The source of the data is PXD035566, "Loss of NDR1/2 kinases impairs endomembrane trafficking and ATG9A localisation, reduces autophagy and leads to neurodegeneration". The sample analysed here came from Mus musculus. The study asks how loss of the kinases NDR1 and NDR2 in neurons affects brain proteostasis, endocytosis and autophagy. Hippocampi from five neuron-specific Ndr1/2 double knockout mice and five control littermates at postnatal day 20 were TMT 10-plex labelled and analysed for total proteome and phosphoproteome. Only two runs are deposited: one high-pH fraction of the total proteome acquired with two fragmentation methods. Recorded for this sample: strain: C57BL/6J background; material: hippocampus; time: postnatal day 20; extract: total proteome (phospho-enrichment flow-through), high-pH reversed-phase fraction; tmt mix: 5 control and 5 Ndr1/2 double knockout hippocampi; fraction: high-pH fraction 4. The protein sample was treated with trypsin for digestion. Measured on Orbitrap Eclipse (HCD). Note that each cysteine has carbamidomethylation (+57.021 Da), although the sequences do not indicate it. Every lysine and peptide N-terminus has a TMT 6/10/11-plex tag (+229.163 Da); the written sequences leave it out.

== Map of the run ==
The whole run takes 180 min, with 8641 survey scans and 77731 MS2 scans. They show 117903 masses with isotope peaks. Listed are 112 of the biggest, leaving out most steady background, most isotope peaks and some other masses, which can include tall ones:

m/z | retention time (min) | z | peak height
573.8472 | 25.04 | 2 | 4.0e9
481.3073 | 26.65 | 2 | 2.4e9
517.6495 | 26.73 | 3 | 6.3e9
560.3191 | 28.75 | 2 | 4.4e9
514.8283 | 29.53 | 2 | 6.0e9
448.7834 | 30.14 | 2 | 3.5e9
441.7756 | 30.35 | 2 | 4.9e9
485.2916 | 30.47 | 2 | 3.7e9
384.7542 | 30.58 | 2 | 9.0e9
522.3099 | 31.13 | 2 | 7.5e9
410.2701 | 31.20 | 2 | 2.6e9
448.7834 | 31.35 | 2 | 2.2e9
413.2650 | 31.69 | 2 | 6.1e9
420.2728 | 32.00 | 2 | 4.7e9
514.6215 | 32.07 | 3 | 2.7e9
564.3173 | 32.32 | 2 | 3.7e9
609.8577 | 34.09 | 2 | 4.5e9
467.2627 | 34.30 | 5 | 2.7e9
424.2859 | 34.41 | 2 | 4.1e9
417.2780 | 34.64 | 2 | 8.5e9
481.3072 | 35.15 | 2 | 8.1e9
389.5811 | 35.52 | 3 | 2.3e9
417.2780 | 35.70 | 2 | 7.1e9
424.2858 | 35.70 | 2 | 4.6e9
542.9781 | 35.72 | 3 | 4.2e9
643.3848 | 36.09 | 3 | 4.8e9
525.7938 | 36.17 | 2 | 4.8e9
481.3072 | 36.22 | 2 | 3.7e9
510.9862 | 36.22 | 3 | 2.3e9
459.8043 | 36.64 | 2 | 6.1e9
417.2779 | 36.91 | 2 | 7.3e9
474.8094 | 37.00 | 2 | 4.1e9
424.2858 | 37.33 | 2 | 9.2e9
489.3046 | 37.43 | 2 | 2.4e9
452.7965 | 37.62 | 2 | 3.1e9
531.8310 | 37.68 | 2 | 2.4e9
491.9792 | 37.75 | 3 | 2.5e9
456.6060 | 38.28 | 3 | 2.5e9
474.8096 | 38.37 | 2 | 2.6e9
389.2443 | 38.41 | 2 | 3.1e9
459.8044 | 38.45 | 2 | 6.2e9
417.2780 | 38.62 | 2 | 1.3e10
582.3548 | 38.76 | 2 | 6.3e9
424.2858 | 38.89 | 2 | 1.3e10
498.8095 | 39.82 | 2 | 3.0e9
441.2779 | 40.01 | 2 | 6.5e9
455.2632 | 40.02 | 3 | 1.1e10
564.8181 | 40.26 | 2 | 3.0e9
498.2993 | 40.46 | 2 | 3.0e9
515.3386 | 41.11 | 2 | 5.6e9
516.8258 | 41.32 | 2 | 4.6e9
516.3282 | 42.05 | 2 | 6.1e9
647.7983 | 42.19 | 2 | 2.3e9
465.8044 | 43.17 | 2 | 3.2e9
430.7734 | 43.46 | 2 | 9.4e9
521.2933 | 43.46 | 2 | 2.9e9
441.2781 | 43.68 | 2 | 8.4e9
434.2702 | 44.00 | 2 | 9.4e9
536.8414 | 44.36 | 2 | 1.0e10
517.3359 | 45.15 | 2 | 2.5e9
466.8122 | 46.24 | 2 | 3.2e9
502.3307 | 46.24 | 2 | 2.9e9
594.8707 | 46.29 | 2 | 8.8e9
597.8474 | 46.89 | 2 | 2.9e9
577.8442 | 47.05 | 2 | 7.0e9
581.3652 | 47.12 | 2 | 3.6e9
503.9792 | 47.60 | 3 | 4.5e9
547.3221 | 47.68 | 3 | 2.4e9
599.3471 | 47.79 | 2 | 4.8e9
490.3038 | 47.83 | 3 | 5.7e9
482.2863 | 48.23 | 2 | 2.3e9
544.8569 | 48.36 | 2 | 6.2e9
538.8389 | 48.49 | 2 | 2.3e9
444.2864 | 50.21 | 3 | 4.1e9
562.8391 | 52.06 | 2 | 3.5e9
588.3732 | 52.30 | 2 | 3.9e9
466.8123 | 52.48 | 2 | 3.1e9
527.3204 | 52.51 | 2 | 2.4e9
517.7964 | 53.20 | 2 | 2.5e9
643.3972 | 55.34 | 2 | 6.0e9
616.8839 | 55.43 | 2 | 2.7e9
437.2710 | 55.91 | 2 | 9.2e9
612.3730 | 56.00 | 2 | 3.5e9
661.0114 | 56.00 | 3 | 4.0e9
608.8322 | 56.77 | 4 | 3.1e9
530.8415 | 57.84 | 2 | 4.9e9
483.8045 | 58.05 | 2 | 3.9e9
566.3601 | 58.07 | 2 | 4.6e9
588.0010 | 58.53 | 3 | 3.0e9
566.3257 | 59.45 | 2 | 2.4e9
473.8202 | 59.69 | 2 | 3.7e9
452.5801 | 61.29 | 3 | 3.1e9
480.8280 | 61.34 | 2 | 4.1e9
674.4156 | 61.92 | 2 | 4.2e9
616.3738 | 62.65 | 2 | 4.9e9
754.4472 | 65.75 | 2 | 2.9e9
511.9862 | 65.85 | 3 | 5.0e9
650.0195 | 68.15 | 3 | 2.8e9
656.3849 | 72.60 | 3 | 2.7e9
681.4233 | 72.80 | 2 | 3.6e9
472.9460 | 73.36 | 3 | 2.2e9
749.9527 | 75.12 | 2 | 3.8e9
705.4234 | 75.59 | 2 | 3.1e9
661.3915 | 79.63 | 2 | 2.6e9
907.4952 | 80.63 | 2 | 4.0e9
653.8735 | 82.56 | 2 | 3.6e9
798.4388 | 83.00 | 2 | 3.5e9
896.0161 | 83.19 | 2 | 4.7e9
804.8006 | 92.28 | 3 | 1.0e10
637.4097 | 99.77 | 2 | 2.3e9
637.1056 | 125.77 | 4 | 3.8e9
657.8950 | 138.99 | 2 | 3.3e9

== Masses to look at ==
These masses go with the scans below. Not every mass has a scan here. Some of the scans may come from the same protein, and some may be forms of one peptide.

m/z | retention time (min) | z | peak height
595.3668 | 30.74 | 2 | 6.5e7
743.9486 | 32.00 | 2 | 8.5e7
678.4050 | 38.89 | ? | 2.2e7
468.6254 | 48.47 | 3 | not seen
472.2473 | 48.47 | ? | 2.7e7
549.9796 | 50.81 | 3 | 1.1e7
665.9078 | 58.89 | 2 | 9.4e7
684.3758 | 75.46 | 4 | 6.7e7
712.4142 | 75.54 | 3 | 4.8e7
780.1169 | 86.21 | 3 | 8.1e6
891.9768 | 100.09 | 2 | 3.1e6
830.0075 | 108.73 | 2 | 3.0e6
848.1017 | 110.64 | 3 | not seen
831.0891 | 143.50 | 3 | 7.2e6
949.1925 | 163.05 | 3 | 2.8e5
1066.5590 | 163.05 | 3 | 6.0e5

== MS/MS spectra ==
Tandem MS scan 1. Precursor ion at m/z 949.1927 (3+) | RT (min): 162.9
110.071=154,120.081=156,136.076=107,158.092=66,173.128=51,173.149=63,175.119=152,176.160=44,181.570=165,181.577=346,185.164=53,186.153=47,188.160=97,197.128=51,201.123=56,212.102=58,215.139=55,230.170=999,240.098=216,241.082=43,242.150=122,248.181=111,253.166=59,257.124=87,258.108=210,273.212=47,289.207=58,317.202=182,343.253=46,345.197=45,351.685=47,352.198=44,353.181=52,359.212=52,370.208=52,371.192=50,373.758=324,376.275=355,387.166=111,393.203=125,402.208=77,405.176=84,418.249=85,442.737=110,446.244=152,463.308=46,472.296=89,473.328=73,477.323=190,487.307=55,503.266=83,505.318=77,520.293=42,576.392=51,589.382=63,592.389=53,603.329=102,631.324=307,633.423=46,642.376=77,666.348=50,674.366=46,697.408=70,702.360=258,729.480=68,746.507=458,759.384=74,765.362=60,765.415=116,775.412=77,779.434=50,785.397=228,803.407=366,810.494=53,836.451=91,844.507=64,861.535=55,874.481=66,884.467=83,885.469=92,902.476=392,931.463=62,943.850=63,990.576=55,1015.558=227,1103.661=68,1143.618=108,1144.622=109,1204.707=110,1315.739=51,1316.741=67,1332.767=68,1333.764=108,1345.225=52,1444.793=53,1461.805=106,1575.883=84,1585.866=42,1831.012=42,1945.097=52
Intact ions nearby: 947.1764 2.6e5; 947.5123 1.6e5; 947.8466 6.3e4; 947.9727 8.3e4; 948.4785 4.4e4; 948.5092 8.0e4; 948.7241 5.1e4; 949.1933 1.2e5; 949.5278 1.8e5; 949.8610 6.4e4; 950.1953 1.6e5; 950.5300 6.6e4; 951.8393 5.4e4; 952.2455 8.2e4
Explained peaks: 173.128 (TV-CO internal) | 197.128 (TI-H2O internal) | 201.123 (TV internal) | 215.139 (TI internal) | 230.170 (whole tag) | 240.098 (EQ-H2O internal) | 242.150 (IQ internal) | 257.124 (QQ internal) | 258.108 (EQ internal) | 289.207 (a1+) | 317.202 (b1+) | 353.181 (QLE-H2O internal) | 370.208 (IQQ internal) | 371.192 (QLE internal) | 373.758 (y4++) | 376.275 (y1+) | 418.249 (a2+) | 446.244 (b2+) | 477.323 (y2+) | 503.266 (b3+) | 603.329 (a4+) | 631.324 (b4+) | 633.423 (y3+) | 674.366 (a5+) | 702.360 (b5+) | 729.480 (y4-NH3+) | 746.507 (y4+) | 775.412 (a6+) | 779.434 (y11-NH3++) | 785.397 (b6-H2O+) | 803.407 (b6+) | 844.507 (y5-NH3+) | 861.535 (y5+) | 874.481 (a7+) | 884.467 (b7-H2O+) | 885.469 (b7-H2O+ M+1) | 902.476 (b7+) | 990.576 (y6+) | 1015.558 (b8+) | 1103.661 (y7+) | 1143.618 (b9+) | 1144.622 (b9+ M+1) | 1204.707 (y8+) | 1315.739 (y9-NH3+) | 1316.741 (y9-NH3+ M+1) | 1332.767 (y9+) | 1333.764 (y9+ M+1) | 1444.793 (y10-NH3+) | 1461.805 (y10+) | 1831.012 (y13+)
Candidate peptides:
1. SEGQATVIQQLEQTIEDLRTK (99%)

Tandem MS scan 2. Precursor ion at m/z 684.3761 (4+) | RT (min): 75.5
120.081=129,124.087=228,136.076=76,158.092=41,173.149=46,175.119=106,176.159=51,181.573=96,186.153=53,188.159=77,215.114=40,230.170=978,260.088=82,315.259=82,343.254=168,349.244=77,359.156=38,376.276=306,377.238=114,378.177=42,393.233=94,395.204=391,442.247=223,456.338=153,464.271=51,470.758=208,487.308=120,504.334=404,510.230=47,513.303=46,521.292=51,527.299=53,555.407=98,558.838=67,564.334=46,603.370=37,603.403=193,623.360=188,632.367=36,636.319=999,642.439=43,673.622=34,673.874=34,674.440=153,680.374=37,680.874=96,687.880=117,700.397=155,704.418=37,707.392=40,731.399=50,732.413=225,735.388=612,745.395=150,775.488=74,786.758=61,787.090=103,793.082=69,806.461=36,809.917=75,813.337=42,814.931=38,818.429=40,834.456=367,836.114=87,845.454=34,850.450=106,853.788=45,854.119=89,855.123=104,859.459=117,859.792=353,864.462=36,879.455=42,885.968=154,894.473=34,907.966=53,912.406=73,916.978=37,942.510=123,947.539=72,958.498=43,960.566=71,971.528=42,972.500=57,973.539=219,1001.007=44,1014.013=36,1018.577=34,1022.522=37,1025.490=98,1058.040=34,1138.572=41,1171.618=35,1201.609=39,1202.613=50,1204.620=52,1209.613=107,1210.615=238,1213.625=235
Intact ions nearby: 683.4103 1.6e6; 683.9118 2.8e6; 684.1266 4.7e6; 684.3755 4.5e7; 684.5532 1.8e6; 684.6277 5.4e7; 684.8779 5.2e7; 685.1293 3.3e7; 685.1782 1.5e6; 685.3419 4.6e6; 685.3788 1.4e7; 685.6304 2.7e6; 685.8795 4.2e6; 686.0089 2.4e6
Explained peaks: 120.081 (immonium F) | 230.170 (whole tag) | 260.088 (SGD internal) | 349.244 (a1+) | 359.156 (SGDV internal) | 376.276 (y1+) | 377.238 (b1+) | 464.271 (b2+) | 487.308 (y2-NH3+) | 504.334 (y2+) | 521.292 (b3+) | 558.838 (y8++) | 603.403 (y3+) | 623.360 (b10++) | 636.319 (b4+) | 674.440 (y4+) | 680.874 (b11++) | 687.880 (y10++) | 700.397 (y17+++) | 707.392 (a5+) | 735.388 (b5+) | 745.395 (b12++) | 775.488 (y5+) | 786.758 (y20+++) | 787.090 (y20+++ M+1) | 806.461 (a6+) | 809.917 (b13++) | 814.931 (y12-NH3++) | 834.456 (b6+) | 850.450 (y13-NH3++) | 879.455 (b14-NH3++) | 885.968 (y14-NH3++) | 894.473 (y14++) | 907.966 (b15-NH3++) | 942.510 (y15-NH3++) | 947.539 (b7+) | 960.566 (y7+) | 1018.577 (b8+) | 1022.522 (b17-NH3++) | 1058.040 (b18-NH3++)
Candidate peptides:
1. FSGDVVLAARDEERGQTAVQK (99%)

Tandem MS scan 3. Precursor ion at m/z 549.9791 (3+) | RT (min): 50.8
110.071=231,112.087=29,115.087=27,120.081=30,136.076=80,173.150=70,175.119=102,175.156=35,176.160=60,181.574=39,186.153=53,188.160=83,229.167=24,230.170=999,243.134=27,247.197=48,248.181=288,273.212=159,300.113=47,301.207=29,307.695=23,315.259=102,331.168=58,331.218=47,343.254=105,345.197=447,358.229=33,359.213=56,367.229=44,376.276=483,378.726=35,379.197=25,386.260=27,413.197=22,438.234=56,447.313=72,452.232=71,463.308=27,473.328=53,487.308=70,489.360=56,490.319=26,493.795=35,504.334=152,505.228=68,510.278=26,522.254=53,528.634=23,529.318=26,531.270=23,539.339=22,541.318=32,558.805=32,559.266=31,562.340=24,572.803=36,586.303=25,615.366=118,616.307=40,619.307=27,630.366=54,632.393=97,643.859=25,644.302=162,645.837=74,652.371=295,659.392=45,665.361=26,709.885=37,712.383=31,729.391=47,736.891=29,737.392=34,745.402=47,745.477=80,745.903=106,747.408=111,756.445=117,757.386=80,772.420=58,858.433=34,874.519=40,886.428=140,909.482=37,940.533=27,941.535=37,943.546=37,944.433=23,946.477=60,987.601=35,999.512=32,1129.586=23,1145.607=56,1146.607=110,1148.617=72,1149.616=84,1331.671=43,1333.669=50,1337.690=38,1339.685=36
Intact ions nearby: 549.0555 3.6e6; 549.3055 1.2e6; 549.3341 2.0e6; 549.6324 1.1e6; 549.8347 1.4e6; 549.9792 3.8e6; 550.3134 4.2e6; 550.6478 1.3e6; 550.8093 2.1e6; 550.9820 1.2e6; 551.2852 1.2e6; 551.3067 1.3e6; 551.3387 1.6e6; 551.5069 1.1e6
Explained peaks: 112.087 (immonium R-NH3) | 230.170 (whole tag) | 331.168 (b3++) | 345.197 (b1+) | 376.276 (y1+) | 379.197 (b4-NH3++) | 452.232 (b5++) | 487.308 (y2-NH3+) | 504.334 (y2+) | 505.228 (b2+) | 559.266 (CRLE internal) | 572.803 (b7++) | 615.366 (y3-NH3+) | 632.393 (y3+) | 643.859 (y8-NH3++) | 644.302 (b3-NH3+) | 652.371 (y8++) | 745.477 (y4+) | 757.386 (b4-NH3+) | 874.519 (y5+) | 886.428 (b5-NH3+) | 987.601 (y6+) | 999.512 (b6-NH3+)
Candidate peptides:
1. N(deam)CRLELQQK (99%)

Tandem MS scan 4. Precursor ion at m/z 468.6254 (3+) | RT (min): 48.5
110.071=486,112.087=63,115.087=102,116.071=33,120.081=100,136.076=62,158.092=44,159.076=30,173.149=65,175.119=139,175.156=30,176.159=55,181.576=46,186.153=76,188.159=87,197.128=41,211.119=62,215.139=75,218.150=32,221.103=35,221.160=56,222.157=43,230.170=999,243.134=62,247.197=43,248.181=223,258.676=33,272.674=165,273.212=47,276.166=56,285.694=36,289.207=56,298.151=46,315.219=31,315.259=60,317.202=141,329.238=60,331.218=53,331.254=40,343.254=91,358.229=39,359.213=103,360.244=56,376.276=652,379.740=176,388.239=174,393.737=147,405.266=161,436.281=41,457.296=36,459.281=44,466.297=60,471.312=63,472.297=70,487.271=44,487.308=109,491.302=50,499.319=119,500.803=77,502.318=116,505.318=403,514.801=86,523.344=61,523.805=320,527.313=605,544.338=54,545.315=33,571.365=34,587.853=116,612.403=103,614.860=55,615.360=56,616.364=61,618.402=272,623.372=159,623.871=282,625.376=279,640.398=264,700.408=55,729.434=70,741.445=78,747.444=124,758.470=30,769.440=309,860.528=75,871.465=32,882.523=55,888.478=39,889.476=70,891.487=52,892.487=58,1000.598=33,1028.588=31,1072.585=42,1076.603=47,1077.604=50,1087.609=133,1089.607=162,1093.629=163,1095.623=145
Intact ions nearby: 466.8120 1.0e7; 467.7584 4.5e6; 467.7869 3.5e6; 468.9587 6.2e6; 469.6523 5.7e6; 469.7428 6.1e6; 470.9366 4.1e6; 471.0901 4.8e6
Explained peaks: 112.087 (immonium R-NH3) | 230.170 (whole tag) | 272.674 (b3++) | 289.207 (a1+) | 317.202 (b1+) | 360.244 (a2+) | 376.276 (y1+) | 388.239 (b2+) | 393.737 (b5++) | 487.308 (y2-H2O+) | 505.318 (y2+) | 514.801 (b7++) | 527.313 (b3-NH3+) | 544.338 (b3+) | 618.402 (y3+) | 640.398 (b4-NH3+) | 729.434 (y4-H2O+) | 747.444 (y4+) | 769.440 (b5-NH3+) | 860.528 (y5+) | 882.523 (b6-NH3+) | 1000.598 (a7+) | 1028.588 (b7+)
Candidate peptides:
1. SARLELEK (99%)

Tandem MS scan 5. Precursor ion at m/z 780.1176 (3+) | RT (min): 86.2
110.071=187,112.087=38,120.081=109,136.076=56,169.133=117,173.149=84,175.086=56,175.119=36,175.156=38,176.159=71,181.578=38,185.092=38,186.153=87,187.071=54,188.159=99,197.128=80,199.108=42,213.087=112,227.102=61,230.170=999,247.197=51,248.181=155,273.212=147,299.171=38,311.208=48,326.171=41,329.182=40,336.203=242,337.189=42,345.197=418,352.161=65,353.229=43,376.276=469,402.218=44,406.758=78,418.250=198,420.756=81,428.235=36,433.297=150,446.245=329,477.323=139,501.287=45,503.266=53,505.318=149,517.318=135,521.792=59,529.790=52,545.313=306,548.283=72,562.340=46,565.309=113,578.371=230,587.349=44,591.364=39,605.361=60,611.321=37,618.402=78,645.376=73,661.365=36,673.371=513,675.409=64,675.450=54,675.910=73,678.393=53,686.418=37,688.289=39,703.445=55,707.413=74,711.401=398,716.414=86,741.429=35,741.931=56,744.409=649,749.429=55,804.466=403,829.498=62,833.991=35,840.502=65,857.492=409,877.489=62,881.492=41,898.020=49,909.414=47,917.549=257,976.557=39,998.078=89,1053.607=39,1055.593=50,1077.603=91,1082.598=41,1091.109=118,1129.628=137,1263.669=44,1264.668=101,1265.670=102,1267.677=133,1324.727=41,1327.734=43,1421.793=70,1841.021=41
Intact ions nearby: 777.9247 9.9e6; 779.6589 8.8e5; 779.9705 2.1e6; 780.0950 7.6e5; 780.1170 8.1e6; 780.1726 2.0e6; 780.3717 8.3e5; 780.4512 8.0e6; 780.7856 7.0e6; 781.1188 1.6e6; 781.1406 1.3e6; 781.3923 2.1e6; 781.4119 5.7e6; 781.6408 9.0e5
Explained peaks: 112.087 (immonium R-NH3) | 169.133 (PV-CO internal) | 185.092 (PD-CO internal) | 197.128 (PV internal) | 199.108 (PE-CO internal) | 213.087 (PD internal) | 227.102 (PE internal) | 230.170 (whole tag) | 299.171 (VQA internal) | 326.171 (PDL internal) | 329.182 (TVQ internal) | 345.197 (b1+) | 353.229 (PVR internal) | 376.276 (y1+) | 418.250 (a2+) | 428.235 (b2-H2O+) | 446.245 (b2+) | 477.323 (y2+) | 517.318 (a3+) | 545.313 (b3+) | 565.309 (PVRPD internal) | 578.371 (y3+) | 605.361 (b9++) | 645.376 (b10-NH3++) | 673.371 (b4+) | 678.393 (PVRPDL internal) | 707.413 (y4+) | 711.401 (b11++) | 716.414 (a5+) | 741.429 (y11++) | 741.931 (y11++ M+1) | 744.409 (b5+) | 804.466 (y5+) | 829.498 (a6+) | 857.492 (b6+) | 917.549 (y6+) | 1053.607 (b8+) | 1129.628 (y8+) | 1421.793 (b11+)
Candidate peptides:
1. DTVQALPVRPDLPETTK (99%)

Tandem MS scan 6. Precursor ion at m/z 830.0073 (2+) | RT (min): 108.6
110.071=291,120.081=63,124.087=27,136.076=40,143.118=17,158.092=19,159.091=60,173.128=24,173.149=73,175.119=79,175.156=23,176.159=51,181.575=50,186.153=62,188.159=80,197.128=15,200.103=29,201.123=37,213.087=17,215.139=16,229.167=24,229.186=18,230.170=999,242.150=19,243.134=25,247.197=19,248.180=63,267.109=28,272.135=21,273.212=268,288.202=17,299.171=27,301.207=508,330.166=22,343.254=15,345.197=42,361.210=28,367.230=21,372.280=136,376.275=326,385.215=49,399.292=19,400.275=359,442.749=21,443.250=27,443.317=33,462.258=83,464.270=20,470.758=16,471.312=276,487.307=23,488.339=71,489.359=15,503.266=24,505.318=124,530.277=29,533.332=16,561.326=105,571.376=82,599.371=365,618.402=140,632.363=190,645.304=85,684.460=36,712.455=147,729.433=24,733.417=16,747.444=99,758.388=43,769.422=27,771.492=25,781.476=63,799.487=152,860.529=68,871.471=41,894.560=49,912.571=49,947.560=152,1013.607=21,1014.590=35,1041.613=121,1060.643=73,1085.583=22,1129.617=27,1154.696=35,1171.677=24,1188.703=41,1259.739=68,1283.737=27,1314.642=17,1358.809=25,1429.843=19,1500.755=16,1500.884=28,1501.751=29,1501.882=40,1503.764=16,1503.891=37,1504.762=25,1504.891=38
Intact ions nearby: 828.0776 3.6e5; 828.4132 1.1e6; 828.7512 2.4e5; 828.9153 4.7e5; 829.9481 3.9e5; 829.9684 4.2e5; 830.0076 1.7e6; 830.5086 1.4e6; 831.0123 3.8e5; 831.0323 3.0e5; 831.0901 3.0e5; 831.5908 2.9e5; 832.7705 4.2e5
Explained peaks: 173.128 (LS-CO internal) | 200.103 (AQ internal) | 201.123 (LS internal) | 215.139 (LE-CO internal) | 230.170 (whole tag) | 242.150 (QL internal) | 243.134 (LE internal) | 273.212 (a1+) | 299.171 (VAQ internal) | 301.207 (b1+) | 330.166 (SLE internal) | 372.280 (a2+) | 376.275 (y1+) | 400.275 (b2+) | 443.250 (LSLE internal) | 443.317 (a3+) | 471.312 (b3+) | 487.307 (y2-H2O+) | 505.318 (y2+) | 571.376 (a4+) | 599.371 (b4+) | 618.402 (y3+) | 684.460 (a5+) | 712.455 (b5+) | 729.433 (y4-H2O+) | 747.444 (y4+) | 771.492 (a6+) | 781.476 (b6-H2O+) | 799.487 (b6+) | 860.529 (y5+) | 894.560 (b7-H2O+) | 912.571 (b7+) | 947.560 (y6+) | 1041.613 (b8+) | 1060.643 (y7+) | 1154.696 (b9+) | 1171.677 (y8-NH3+) | 1188.703 (y8+) | 1259.739 (y9+) | 1283.737 (b10+) | 1358.809 (y10+)
Candidate peptides:
1. AVAQLSLELEK (99%)
Likely interfering peptide: ANDDIIVNWVNR [z=2] - 175.119 (y1+) | 530.277 (b3+) | 645.304 (b4+) | 758.388 (b5+) | 871.471 (b6+)

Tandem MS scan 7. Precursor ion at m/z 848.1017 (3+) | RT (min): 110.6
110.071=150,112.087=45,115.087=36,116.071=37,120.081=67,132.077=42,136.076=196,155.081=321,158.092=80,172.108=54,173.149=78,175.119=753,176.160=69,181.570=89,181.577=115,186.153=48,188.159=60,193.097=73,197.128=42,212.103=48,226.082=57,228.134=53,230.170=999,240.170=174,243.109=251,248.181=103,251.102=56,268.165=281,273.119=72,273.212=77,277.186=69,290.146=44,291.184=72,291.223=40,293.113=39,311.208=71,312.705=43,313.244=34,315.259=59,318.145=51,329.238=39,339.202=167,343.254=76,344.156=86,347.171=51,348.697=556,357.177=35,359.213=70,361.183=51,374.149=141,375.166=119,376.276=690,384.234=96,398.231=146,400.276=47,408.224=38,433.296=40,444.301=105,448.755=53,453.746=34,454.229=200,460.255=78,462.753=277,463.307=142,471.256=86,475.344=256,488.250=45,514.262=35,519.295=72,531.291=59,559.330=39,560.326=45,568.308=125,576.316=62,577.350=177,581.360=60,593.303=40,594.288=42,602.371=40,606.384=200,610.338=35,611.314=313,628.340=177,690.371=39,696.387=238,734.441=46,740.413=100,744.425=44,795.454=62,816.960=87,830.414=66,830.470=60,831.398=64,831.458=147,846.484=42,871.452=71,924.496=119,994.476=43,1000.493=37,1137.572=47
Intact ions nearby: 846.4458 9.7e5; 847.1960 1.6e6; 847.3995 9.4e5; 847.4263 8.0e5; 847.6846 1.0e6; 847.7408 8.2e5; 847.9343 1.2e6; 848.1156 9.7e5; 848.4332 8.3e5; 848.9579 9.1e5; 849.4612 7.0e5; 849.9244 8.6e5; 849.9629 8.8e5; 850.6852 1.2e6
Explained peaks: 110.071 (immonium H) | 136.076 (immonium Y) | 230.170 (whole tag) | 291.184 (b3++) | 315.259 (a1+) | 343.254 (b1+) | 348.697 (b4++) | 357.177 (ELN internal) | 376.276 (y1+) | 398.231 (b5++) | 444.301 (b2+) | 453.746 (b6-H2O++) | 462.753 (b6++) | 463.307 (y2+) | 519.295 (b7++) | 560.326 (y3-NH3+) | 576.316 (b8++) | 577.350 (y3+) | 581.360 (b3+) | 690.371 (b10++) | 696.387 (b4+) | 740.413 (y4+) | 795.454 (b5+) | 871.452 (y5+) | 924.496 (b6+) | 1000.493 (y6+)
Candidate peptides:
1. LTHDVELNLDYEMYNSK (99%)

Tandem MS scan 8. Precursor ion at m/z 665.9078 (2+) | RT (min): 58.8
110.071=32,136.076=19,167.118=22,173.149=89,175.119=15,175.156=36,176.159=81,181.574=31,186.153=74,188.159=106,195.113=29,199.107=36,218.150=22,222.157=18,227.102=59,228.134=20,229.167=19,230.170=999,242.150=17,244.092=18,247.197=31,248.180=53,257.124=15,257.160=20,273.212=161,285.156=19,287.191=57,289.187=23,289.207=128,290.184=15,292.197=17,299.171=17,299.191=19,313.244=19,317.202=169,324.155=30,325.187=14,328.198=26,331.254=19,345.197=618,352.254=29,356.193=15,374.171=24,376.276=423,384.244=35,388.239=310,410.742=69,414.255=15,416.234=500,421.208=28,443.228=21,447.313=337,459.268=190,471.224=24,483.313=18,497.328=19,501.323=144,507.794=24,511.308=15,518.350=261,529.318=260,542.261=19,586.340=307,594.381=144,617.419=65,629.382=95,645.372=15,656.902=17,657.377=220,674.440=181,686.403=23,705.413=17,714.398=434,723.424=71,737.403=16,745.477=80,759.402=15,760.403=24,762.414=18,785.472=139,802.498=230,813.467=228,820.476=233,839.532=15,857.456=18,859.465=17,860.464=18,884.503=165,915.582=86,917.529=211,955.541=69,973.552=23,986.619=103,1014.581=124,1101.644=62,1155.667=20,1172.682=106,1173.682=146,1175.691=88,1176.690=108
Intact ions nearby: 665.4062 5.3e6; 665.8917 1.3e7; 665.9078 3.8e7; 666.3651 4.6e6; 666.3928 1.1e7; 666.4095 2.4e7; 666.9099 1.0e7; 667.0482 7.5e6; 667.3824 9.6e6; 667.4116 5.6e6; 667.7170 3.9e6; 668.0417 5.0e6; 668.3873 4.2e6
Explained peaks: 228.134 (AGV internal) | 230.170 (whole tag) | 242.150 (ALG internal) | 285.156 (GAGV internal) | 299.171 (LGAG internal) | 317.202 (a1+) | 345.197 (b1+) | 376.276 (y1+) | 388.239 (a2+) | 416.234 (b2+) | 447.313 (y2+) | 501.323 (a3+) | 511.308 (b3-H2O+) | 518.350 (y3+) | 529.318 (b3+) | 586.340 (b4+) | 617.419 (y4+) | 629.382 (a5+) | 656.902 (precursor-H2O++) | 657.377 (b5+) | 674.440 (y5+) | 686.403 (a6+) | 714.398 (b6+) | 745.477 (y6+) | 785.472 (y7-NH3+) | 802.498 (y7+) | 813.467 (b7+) | 884.503 (b8+) | 915.582 (y8+) | 955.541 (b9+) | 986.619 (y9+)
Candidate peptides:
1. DALGAGVAAK (99%)
Likely interfering peptide: SPPPEFAK [z=2] - 414.255 (b2+) | 594.381 (y3+) | 723.424 (y4+) | 737.403 (b5+) | 820.476 (y5+) | 917.529 (y6+) | 1014.581 (y7+)

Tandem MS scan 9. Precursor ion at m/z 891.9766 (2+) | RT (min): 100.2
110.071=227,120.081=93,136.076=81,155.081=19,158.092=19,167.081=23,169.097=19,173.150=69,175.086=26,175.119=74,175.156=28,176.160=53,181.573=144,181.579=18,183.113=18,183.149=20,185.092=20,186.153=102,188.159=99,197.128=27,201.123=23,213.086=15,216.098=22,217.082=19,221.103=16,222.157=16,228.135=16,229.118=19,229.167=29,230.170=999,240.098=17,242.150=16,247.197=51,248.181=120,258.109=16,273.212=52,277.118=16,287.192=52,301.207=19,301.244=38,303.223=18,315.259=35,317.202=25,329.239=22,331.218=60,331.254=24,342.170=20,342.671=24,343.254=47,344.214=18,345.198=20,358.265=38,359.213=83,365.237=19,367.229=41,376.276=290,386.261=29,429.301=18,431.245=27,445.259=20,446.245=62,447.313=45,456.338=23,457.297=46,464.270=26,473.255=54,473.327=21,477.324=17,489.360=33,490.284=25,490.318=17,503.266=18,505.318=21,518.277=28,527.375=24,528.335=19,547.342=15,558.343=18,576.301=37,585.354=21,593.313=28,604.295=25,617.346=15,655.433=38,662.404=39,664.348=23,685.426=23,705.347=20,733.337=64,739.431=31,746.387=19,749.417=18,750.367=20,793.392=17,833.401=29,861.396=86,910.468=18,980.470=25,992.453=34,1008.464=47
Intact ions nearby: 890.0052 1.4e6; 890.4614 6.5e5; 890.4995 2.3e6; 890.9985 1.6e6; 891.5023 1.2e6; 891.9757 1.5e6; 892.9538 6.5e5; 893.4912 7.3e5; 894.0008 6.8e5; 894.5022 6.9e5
Explained peaks: 120.081 (immonium F) | 230.170 (whole tag) | 331.218 (a1+) | 358.265 (y1-H2O+) | 359.213 (b1+) | 376.276 (y1+) | 429.301 (y2-H2O+) | 445.259 (a2+) | 447.313 (y2+) | 473.255 (b2+) | 558.343 (y3-NH3+) | 576.301 (a3+) | 604.295 (b3+) | 662.404 (y4+) | 705.347 (a4+) | 733.337 (b4+) | 833.401 (a5+) | 861.396 (b5+) | 980.470 (a6+) | 1008.464 (b6+)
Candidate peptides:
1. ENMEQFISQAK (99%)

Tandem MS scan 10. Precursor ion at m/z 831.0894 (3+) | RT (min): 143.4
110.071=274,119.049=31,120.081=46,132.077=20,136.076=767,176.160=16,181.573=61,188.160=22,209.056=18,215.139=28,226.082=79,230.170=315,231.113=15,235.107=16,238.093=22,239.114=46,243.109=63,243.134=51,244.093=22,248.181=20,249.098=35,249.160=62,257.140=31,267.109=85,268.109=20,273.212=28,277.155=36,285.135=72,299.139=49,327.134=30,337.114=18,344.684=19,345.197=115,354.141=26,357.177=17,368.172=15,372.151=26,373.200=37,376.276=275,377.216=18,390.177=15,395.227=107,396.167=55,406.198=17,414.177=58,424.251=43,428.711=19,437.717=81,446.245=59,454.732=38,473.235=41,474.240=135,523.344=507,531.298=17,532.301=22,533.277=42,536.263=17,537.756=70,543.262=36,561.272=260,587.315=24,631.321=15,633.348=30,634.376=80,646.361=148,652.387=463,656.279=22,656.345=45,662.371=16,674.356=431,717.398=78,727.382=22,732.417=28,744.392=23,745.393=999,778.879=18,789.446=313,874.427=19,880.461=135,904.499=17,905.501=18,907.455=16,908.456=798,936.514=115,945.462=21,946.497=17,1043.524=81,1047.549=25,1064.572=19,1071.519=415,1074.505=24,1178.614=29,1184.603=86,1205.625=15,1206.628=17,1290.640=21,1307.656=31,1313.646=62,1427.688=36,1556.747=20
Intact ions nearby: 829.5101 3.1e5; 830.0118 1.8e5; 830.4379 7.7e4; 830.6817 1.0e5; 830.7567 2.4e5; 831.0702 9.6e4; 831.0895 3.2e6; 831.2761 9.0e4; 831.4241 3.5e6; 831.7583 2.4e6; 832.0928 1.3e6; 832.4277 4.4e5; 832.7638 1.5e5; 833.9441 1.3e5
Explained peaks: 110.071 (immonium H) | 120.081 (immonium F) | 136.076 (immonium Y) | 215.139 (IE-CO internal) | 226.082 (EN-H2O internal) | 230.170 (whole tag) | 235.107 (AY internal) | 239.114 (HE-CO internal) | 243.109 (NQ internal) | 243.134 (IE internal) | 244.093 (EN internal) | 249.098 (HE-H2O internal) | 249.160 (YI-CO internal) | 257.140 (FH-CO internal) | 267.109 (HE internal) | 277.155 (YI internal) | 285.135 (FH internal) | 299.139 (YY-CO internal) | 327.134 (YY internal) | 345.197 (b1+) | 354.141 (ENQ-H2O internal) | 357.177 (IEN internal) | 372.151 (ENQ internal) | 376.276 (y1+) | 390.177 (NQF internal) | 395.227 (y4++) | 396.167 (FHE-H2O internal) | 406.198 (YIE internal) | 414.177 (FHE internal) | 446.245 (a2+) | 474.240 (b2+) | 523.344 (y2+) | 533.277 (a3+) | 543.262 (b3-H2O+) | 561.272 (b3+) | 634.376 (y3-H2O+) | 646.361 (a4+) | 652.387 (y3+) | 656.345 (b4-H2O+) | 674.356 (b4+) | 717.398 (a5+) | 727.382 (b5-H2O+) | 745.393 (b5+) | 789.446 (y4+) | 880.461 (a6+) | 908.456 (b6+) | 936.514 (y5+) | 1043.524 (a7+) | 1047.549 (y6-NH3+) | 1064.572 (y6+) | 1071.519 (b7+) | 1178.614 (y7+) | 1184.603 (b8+) | 1290.640 (y8-NH3+) | 1307.656 (y8+) | 1313.646 (b9+) | 1427.688 (b10+)
Candidate peptides:
1. DESLAYYIENQFHEFK (99%)

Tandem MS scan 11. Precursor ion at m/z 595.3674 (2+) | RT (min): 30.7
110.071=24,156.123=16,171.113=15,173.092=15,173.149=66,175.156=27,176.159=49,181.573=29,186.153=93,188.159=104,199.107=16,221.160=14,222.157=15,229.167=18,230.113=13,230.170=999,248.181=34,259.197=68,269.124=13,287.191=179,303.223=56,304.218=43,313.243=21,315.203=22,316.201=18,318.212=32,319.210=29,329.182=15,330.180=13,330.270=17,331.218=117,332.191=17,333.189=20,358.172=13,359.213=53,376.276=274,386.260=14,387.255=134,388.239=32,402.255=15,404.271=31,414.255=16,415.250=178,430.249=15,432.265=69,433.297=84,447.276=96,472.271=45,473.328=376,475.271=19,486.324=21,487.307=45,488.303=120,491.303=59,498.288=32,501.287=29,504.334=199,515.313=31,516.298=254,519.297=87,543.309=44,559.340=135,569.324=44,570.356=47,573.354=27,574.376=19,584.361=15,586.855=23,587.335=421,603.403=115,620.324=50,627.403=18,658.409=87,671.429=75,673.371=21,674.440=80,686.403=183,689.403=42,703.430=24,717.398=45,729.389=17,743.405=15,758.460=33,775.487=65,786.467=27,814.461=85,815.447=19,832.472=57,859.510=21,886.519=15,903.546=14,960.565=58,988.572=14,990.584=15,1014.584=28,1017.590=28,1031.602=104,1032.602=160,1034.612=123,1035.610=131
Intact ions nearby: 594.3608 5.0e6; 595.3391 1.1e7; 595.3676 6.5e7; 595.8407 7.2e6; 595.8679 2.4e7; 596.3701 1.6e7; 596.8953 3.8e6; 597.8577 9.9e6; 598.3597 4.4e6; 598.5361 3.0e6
Compared with scan 2, the neutral mass is about 1544.76 Da lighter. The peaks in common include that scan's y1+, y2+, y3+, y4+ and y5+.
Explained peaks: 230.170 (whole tag) | 259.197 (a1+) | 287.191 (b1+) | 376.276 (y1+) | 387.255 (a2+) | 415.250 (b2+) | 486.324 (y2-H2O+) | 487.307 (y2-NH3+) | 488.303 (a3+) | 498.288 (b3-H2O+) | 504.334 (y2+) | 516.298 (b3+) | 559.340 (a4+) | 569.324 (b4-H2O+) | 586.855 (precursor-NH3++) | 587.335 (b4+) | 603.403 (y3+) | 658.409 (a5+) | 674.440 (y4+) | 686.403 (b5+) | 758.460 (y5-NH3+) | 775.487 (y5+) | 786.467 (a6+) | 814.461 (b6+) | 886.519 (y6-NH3+) | 903.546 (y6+)
Candidate peptides:
1. GQTAVQK (99%)

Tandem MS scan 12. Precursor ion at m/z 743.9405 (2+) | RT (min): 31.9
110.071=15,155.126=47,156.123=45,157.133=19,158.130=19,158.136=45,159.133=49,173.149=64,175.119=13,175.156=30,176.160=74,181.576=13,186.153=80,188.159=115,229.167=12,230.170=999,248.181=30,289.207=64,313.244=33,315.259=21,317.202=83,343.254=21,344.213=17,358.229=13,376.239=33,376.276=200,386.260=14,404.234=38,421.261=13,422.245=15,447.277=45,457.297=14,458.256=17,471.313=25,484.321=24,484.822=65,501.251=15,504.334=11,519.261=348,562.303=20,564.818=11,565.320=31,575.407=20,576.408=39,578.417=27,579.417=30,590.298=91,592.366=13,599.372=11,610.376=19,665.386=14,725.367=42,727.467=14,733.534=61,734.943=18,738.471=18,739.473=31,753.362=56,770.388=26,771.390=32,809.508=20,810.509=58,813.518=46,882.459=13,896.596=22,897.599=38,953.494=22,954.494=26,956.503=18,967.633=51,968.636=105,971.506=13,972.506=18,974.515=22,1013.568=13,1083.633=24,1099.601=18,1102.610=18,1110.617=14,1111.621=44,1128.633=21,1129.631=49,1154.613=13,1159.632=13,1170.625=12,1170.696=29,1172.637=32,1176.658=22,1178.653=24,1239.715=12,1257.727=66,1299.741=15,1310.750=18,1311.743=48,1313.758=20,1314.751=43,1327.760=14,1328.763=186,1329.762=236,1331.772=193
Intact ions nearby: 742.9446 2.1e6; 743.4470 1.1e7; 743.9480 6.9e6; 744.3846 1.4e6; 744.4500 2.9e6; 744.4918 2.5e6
Explained peaks: 230.170 (whole tag) | 315.259 (a1+) | 343.254 (b1+) | 376.276 (y1+) | 471.313 (b2+) | 504.334 (y2+) | 599.372 (b3+)
Candidate peptides:
1. LQQQQQQK (90%)

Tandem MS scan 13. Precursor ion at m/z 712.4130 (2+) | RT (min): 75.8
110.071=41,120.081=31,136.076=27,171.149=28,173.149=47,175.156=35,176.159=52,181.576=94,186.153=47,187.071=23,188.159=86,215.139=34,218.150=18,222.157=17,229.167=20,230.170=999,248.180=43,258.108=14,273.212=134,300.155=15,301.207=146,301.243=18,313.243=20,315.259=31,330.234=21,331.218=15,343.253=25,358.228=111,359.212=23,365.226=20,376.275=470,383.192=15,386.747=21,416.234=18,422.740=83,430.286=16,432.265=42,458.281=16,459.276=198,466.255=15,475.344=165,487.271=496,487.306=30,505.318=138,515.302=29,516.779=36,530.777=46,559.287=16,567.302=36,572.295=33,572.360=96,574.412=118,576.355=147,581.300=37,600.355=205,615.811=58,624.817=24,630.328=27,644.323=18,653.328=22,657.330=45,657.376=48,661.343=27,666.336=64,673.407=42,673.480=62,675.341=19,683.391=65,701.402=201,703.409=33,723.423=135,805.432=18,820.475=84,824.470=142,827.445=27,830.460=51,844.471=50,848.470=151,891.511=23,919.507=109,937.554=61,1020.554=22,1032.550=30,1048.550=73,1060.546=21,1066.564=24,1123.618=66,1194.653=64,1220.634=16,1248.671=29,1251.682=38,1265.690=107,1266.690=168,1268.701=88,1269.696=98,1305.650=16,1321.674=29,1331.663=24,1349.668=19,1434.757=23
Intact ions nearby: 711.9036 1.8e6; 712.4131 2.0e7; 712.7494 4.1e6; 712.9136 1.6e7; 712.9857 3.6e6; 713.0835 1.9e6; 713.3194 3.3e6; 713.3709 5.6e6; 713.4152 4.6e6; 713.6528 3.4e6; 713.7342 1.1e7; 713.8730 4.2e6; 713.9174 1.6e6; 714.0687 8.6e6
Explained peaks: 120.081 (immonium F) | 187.071 (GE internal) | 215.139 (IT internal) | 230.170 (whole tag) | 273.212 (a1+) | 300.155 (GEI internal) | 301.207 (b1+) | 330.234 (a2+) | 358.228 (b2+) | 376.275 (y1+) | 459.276 (a3+) | 487.271 (b3+) | 487.306 (y2-H2O+) | 505.318 (y2+) | 572.360 (a4+) | 576.355 (y3+) | 600.355 (b4+) | 673.407 (a5+) | 683.391 (b5-H2O+) | 701.402 (b5+) | 703.409 (precursor-H2O++) | 723.423 (y4+) | 820.475 (a6+) | 824.470 (y5+) | 830.460 (b6-H2O+) | 848.470 (b6+) | 891.511 (a7+) | 919.507 (b7+) | 937.554 (y6+) | 1020.554 (a8+) | 1048.550 (b8+) | 1123.618 (y8+)
Candidate peptides:
1. AGEITFAEK (99%)
Likely interfering peptide: IRTEDSETSTLVVVK [z=3] - 475.344 (y2+) | 574.412 (y3+) | 673.480 (y4+) | 844.471 (b5+) | 1060.546 (b7+) | 1349.668 (b10+)

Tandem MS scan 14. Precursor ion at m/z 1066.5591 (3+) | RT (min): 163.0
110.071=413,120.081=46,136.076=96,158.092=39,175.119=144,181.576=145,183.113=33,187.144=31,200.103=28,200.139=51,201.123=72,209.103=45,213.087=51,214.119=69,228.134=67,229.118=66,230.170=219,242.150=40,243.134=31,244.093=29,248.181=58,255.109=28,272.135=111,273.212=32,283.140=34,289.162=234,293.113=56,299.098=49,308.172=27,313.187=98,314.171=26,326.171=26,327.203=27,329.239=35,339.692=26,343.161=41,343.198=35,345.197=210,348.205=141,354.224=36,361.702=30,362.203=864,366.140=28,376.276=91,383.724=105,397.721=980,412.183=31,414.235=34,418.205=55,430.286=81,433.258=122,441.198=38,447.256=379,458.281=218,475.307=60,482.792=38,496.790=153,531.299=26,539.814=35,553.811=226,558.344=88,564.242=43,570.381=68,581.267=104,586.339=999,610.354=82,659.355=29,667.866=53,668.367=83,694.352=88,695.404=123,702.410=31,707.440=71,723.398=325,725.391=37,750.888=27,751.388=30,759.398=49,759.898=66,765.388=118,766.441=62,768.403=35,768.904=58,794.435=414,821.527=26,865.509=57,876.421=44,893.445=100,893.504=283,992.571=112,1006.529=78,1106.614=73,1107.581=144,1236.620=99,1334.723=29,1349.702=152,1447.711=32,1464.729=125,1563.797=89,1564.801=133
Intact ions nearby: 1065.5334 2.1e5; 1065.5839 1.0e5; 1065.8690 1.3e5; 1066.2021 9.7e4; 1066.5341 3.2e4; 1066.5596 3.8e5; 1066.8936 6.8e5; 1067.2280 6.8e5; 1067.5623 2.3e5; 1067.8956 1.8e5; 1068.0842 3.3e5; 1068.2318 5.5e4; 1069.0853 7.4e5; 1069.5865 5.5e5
Explained peaks: 110.071 (immonium H) | 136.076 (immonium Y) | 158.092 (y1-NH3+) | 175.119 (y1+) | 200.103 (QA internal) | 200.139 (NL-CO internal) | 201.123 (LD-CO internal) | 209.103 (HA internal) | 214.119 (VN internal) | 228.134 (NL internal) | 229.118 (LD internal) | 230.170 (whole tag) | 242.150 (IQ internal) | 243.134 (LE internal) | 244.093 (EN internal) | 272.135 (y2-NH3+) | 289.162 (y2+) | 293.113 (YE internal) | 308.172 (HAV internal) | 313.187 (VVN internal) | 314.171 (VVD internal) | 327.203 (VNL internal) | 343.161 (NLD internal) | 343.198 (TLQ internal) | 345.197 (b1+) | 362.203 (b4++) | 397.721 (b5++) | 414.235 (TLQA internal) | 418.205 (y3+) | 430.286 (a2+) | 447.256 (b6++) | 458.281 (b2+) | 496.790 (b7++) | 553.811 (b8++) | 558.344 (a3+) | 564.242 (y4-NH3+) | 581.267 (y4+) | 586.339 (b3+) | 610.354 (b9++) | 659.355 (b10-NH3++) | 667.866 (b10++) | 668.367 (b10++ M+1) | 694.352 (y5+) | 695.404 (a4+) | 723.398 (b4+) | 759.398 (b12-H2O++) | 759.898 (b12-NH3++) | 765.388 (y6+) | 766.441 (a5+) | 768.403 (b12++) | 768.904 (b12++ M+1) | 794.435 (b5+) | 865.509 (a6+) | 876.421 (y7-NH3+) | 893.445 (y7+) | 893.504 (b6+) | 992.571 (b7+) | 1006.529 (y8+) | 1106.614 (b8+) | 1107.581 (y9+) | 1236.620 (y10+) | 1334.723 (b10+) | 1349.702 (y11+) | 1447.711 (y12-NH3+) | 1464.729 (y12+) | 1563.797 (y13+) | 1564.801 (y13+ M+1)
Candidate peptides:
1. DIQHAVVNLDNSVVDLETLQALYENR (99%)

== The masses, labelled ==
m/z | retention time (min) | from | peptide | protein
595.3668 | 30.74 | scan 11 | GQTAVQK | Cbr1
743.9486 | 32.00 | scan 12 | LQQQQQQK | Fmn2
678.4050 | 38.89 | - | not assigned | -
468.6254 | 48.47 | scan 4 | SARLELEK | Ccdc127
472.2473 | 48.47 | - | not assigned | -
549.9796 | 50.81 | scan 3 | N(deam)CRLELQQK | Cbr1
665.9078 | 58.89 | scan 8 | DALGAGVAAK | Tfrc
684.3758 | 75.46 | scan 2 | FSGDVVLAARDEERGQTAVQK | Cbr1
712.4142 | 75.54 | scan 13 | AGEITFAEK | Tfrc
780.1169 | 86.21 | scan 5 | DTVQALPVRPDLPETTK | Fmn2
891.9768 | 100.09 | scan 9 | ENMEQFISQAK | Fmn2
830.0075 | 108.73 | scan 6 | AVAQLSLELEK | Ccdc127
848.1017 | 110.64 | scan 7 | LTHDVELNLDYEMYNSK | Tfrc
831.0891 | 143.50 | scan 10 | DESLAYYIENQFHEFK | Tfrc
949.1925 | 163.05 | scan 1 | SEGQATVIQQLEQTIEDLRTK | Fmn2
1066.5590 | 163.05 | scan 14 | DIQHAVVNLDNSVVDLETLQALYENR | Fmn2

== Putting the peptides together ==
- Scans 1, 5, 9, 12 and 14: 5 peptides of Formin-2 (Fmn2, Q9JL04). These scans cover residues 201-208, 248-264, 646-666, 1237-1262 and 1467-1477 of its 1578 residues.
- Scans 2, 3 and 11: 3 peptides of Carbonyl reductase [NADPH] 1 (Cbr1, P48758). These scans cover residues 29-49 and 149-157 of its 277 residues.
- Scans 4 and 6: 2 peptides of Coiled-coil domain-containing protein 127 (Ccdc127, Q3TC33). These scans cover residues 84-94 and 181-188 of its 260 residues.
- Scans 7, 8, 10 and 13: 4 peptides of Transferrin receptor protein 1 (Tfrc, Q62351). These scans cover residues 164-179, 261-269, 412-421 and 604-620 of its 763 residues.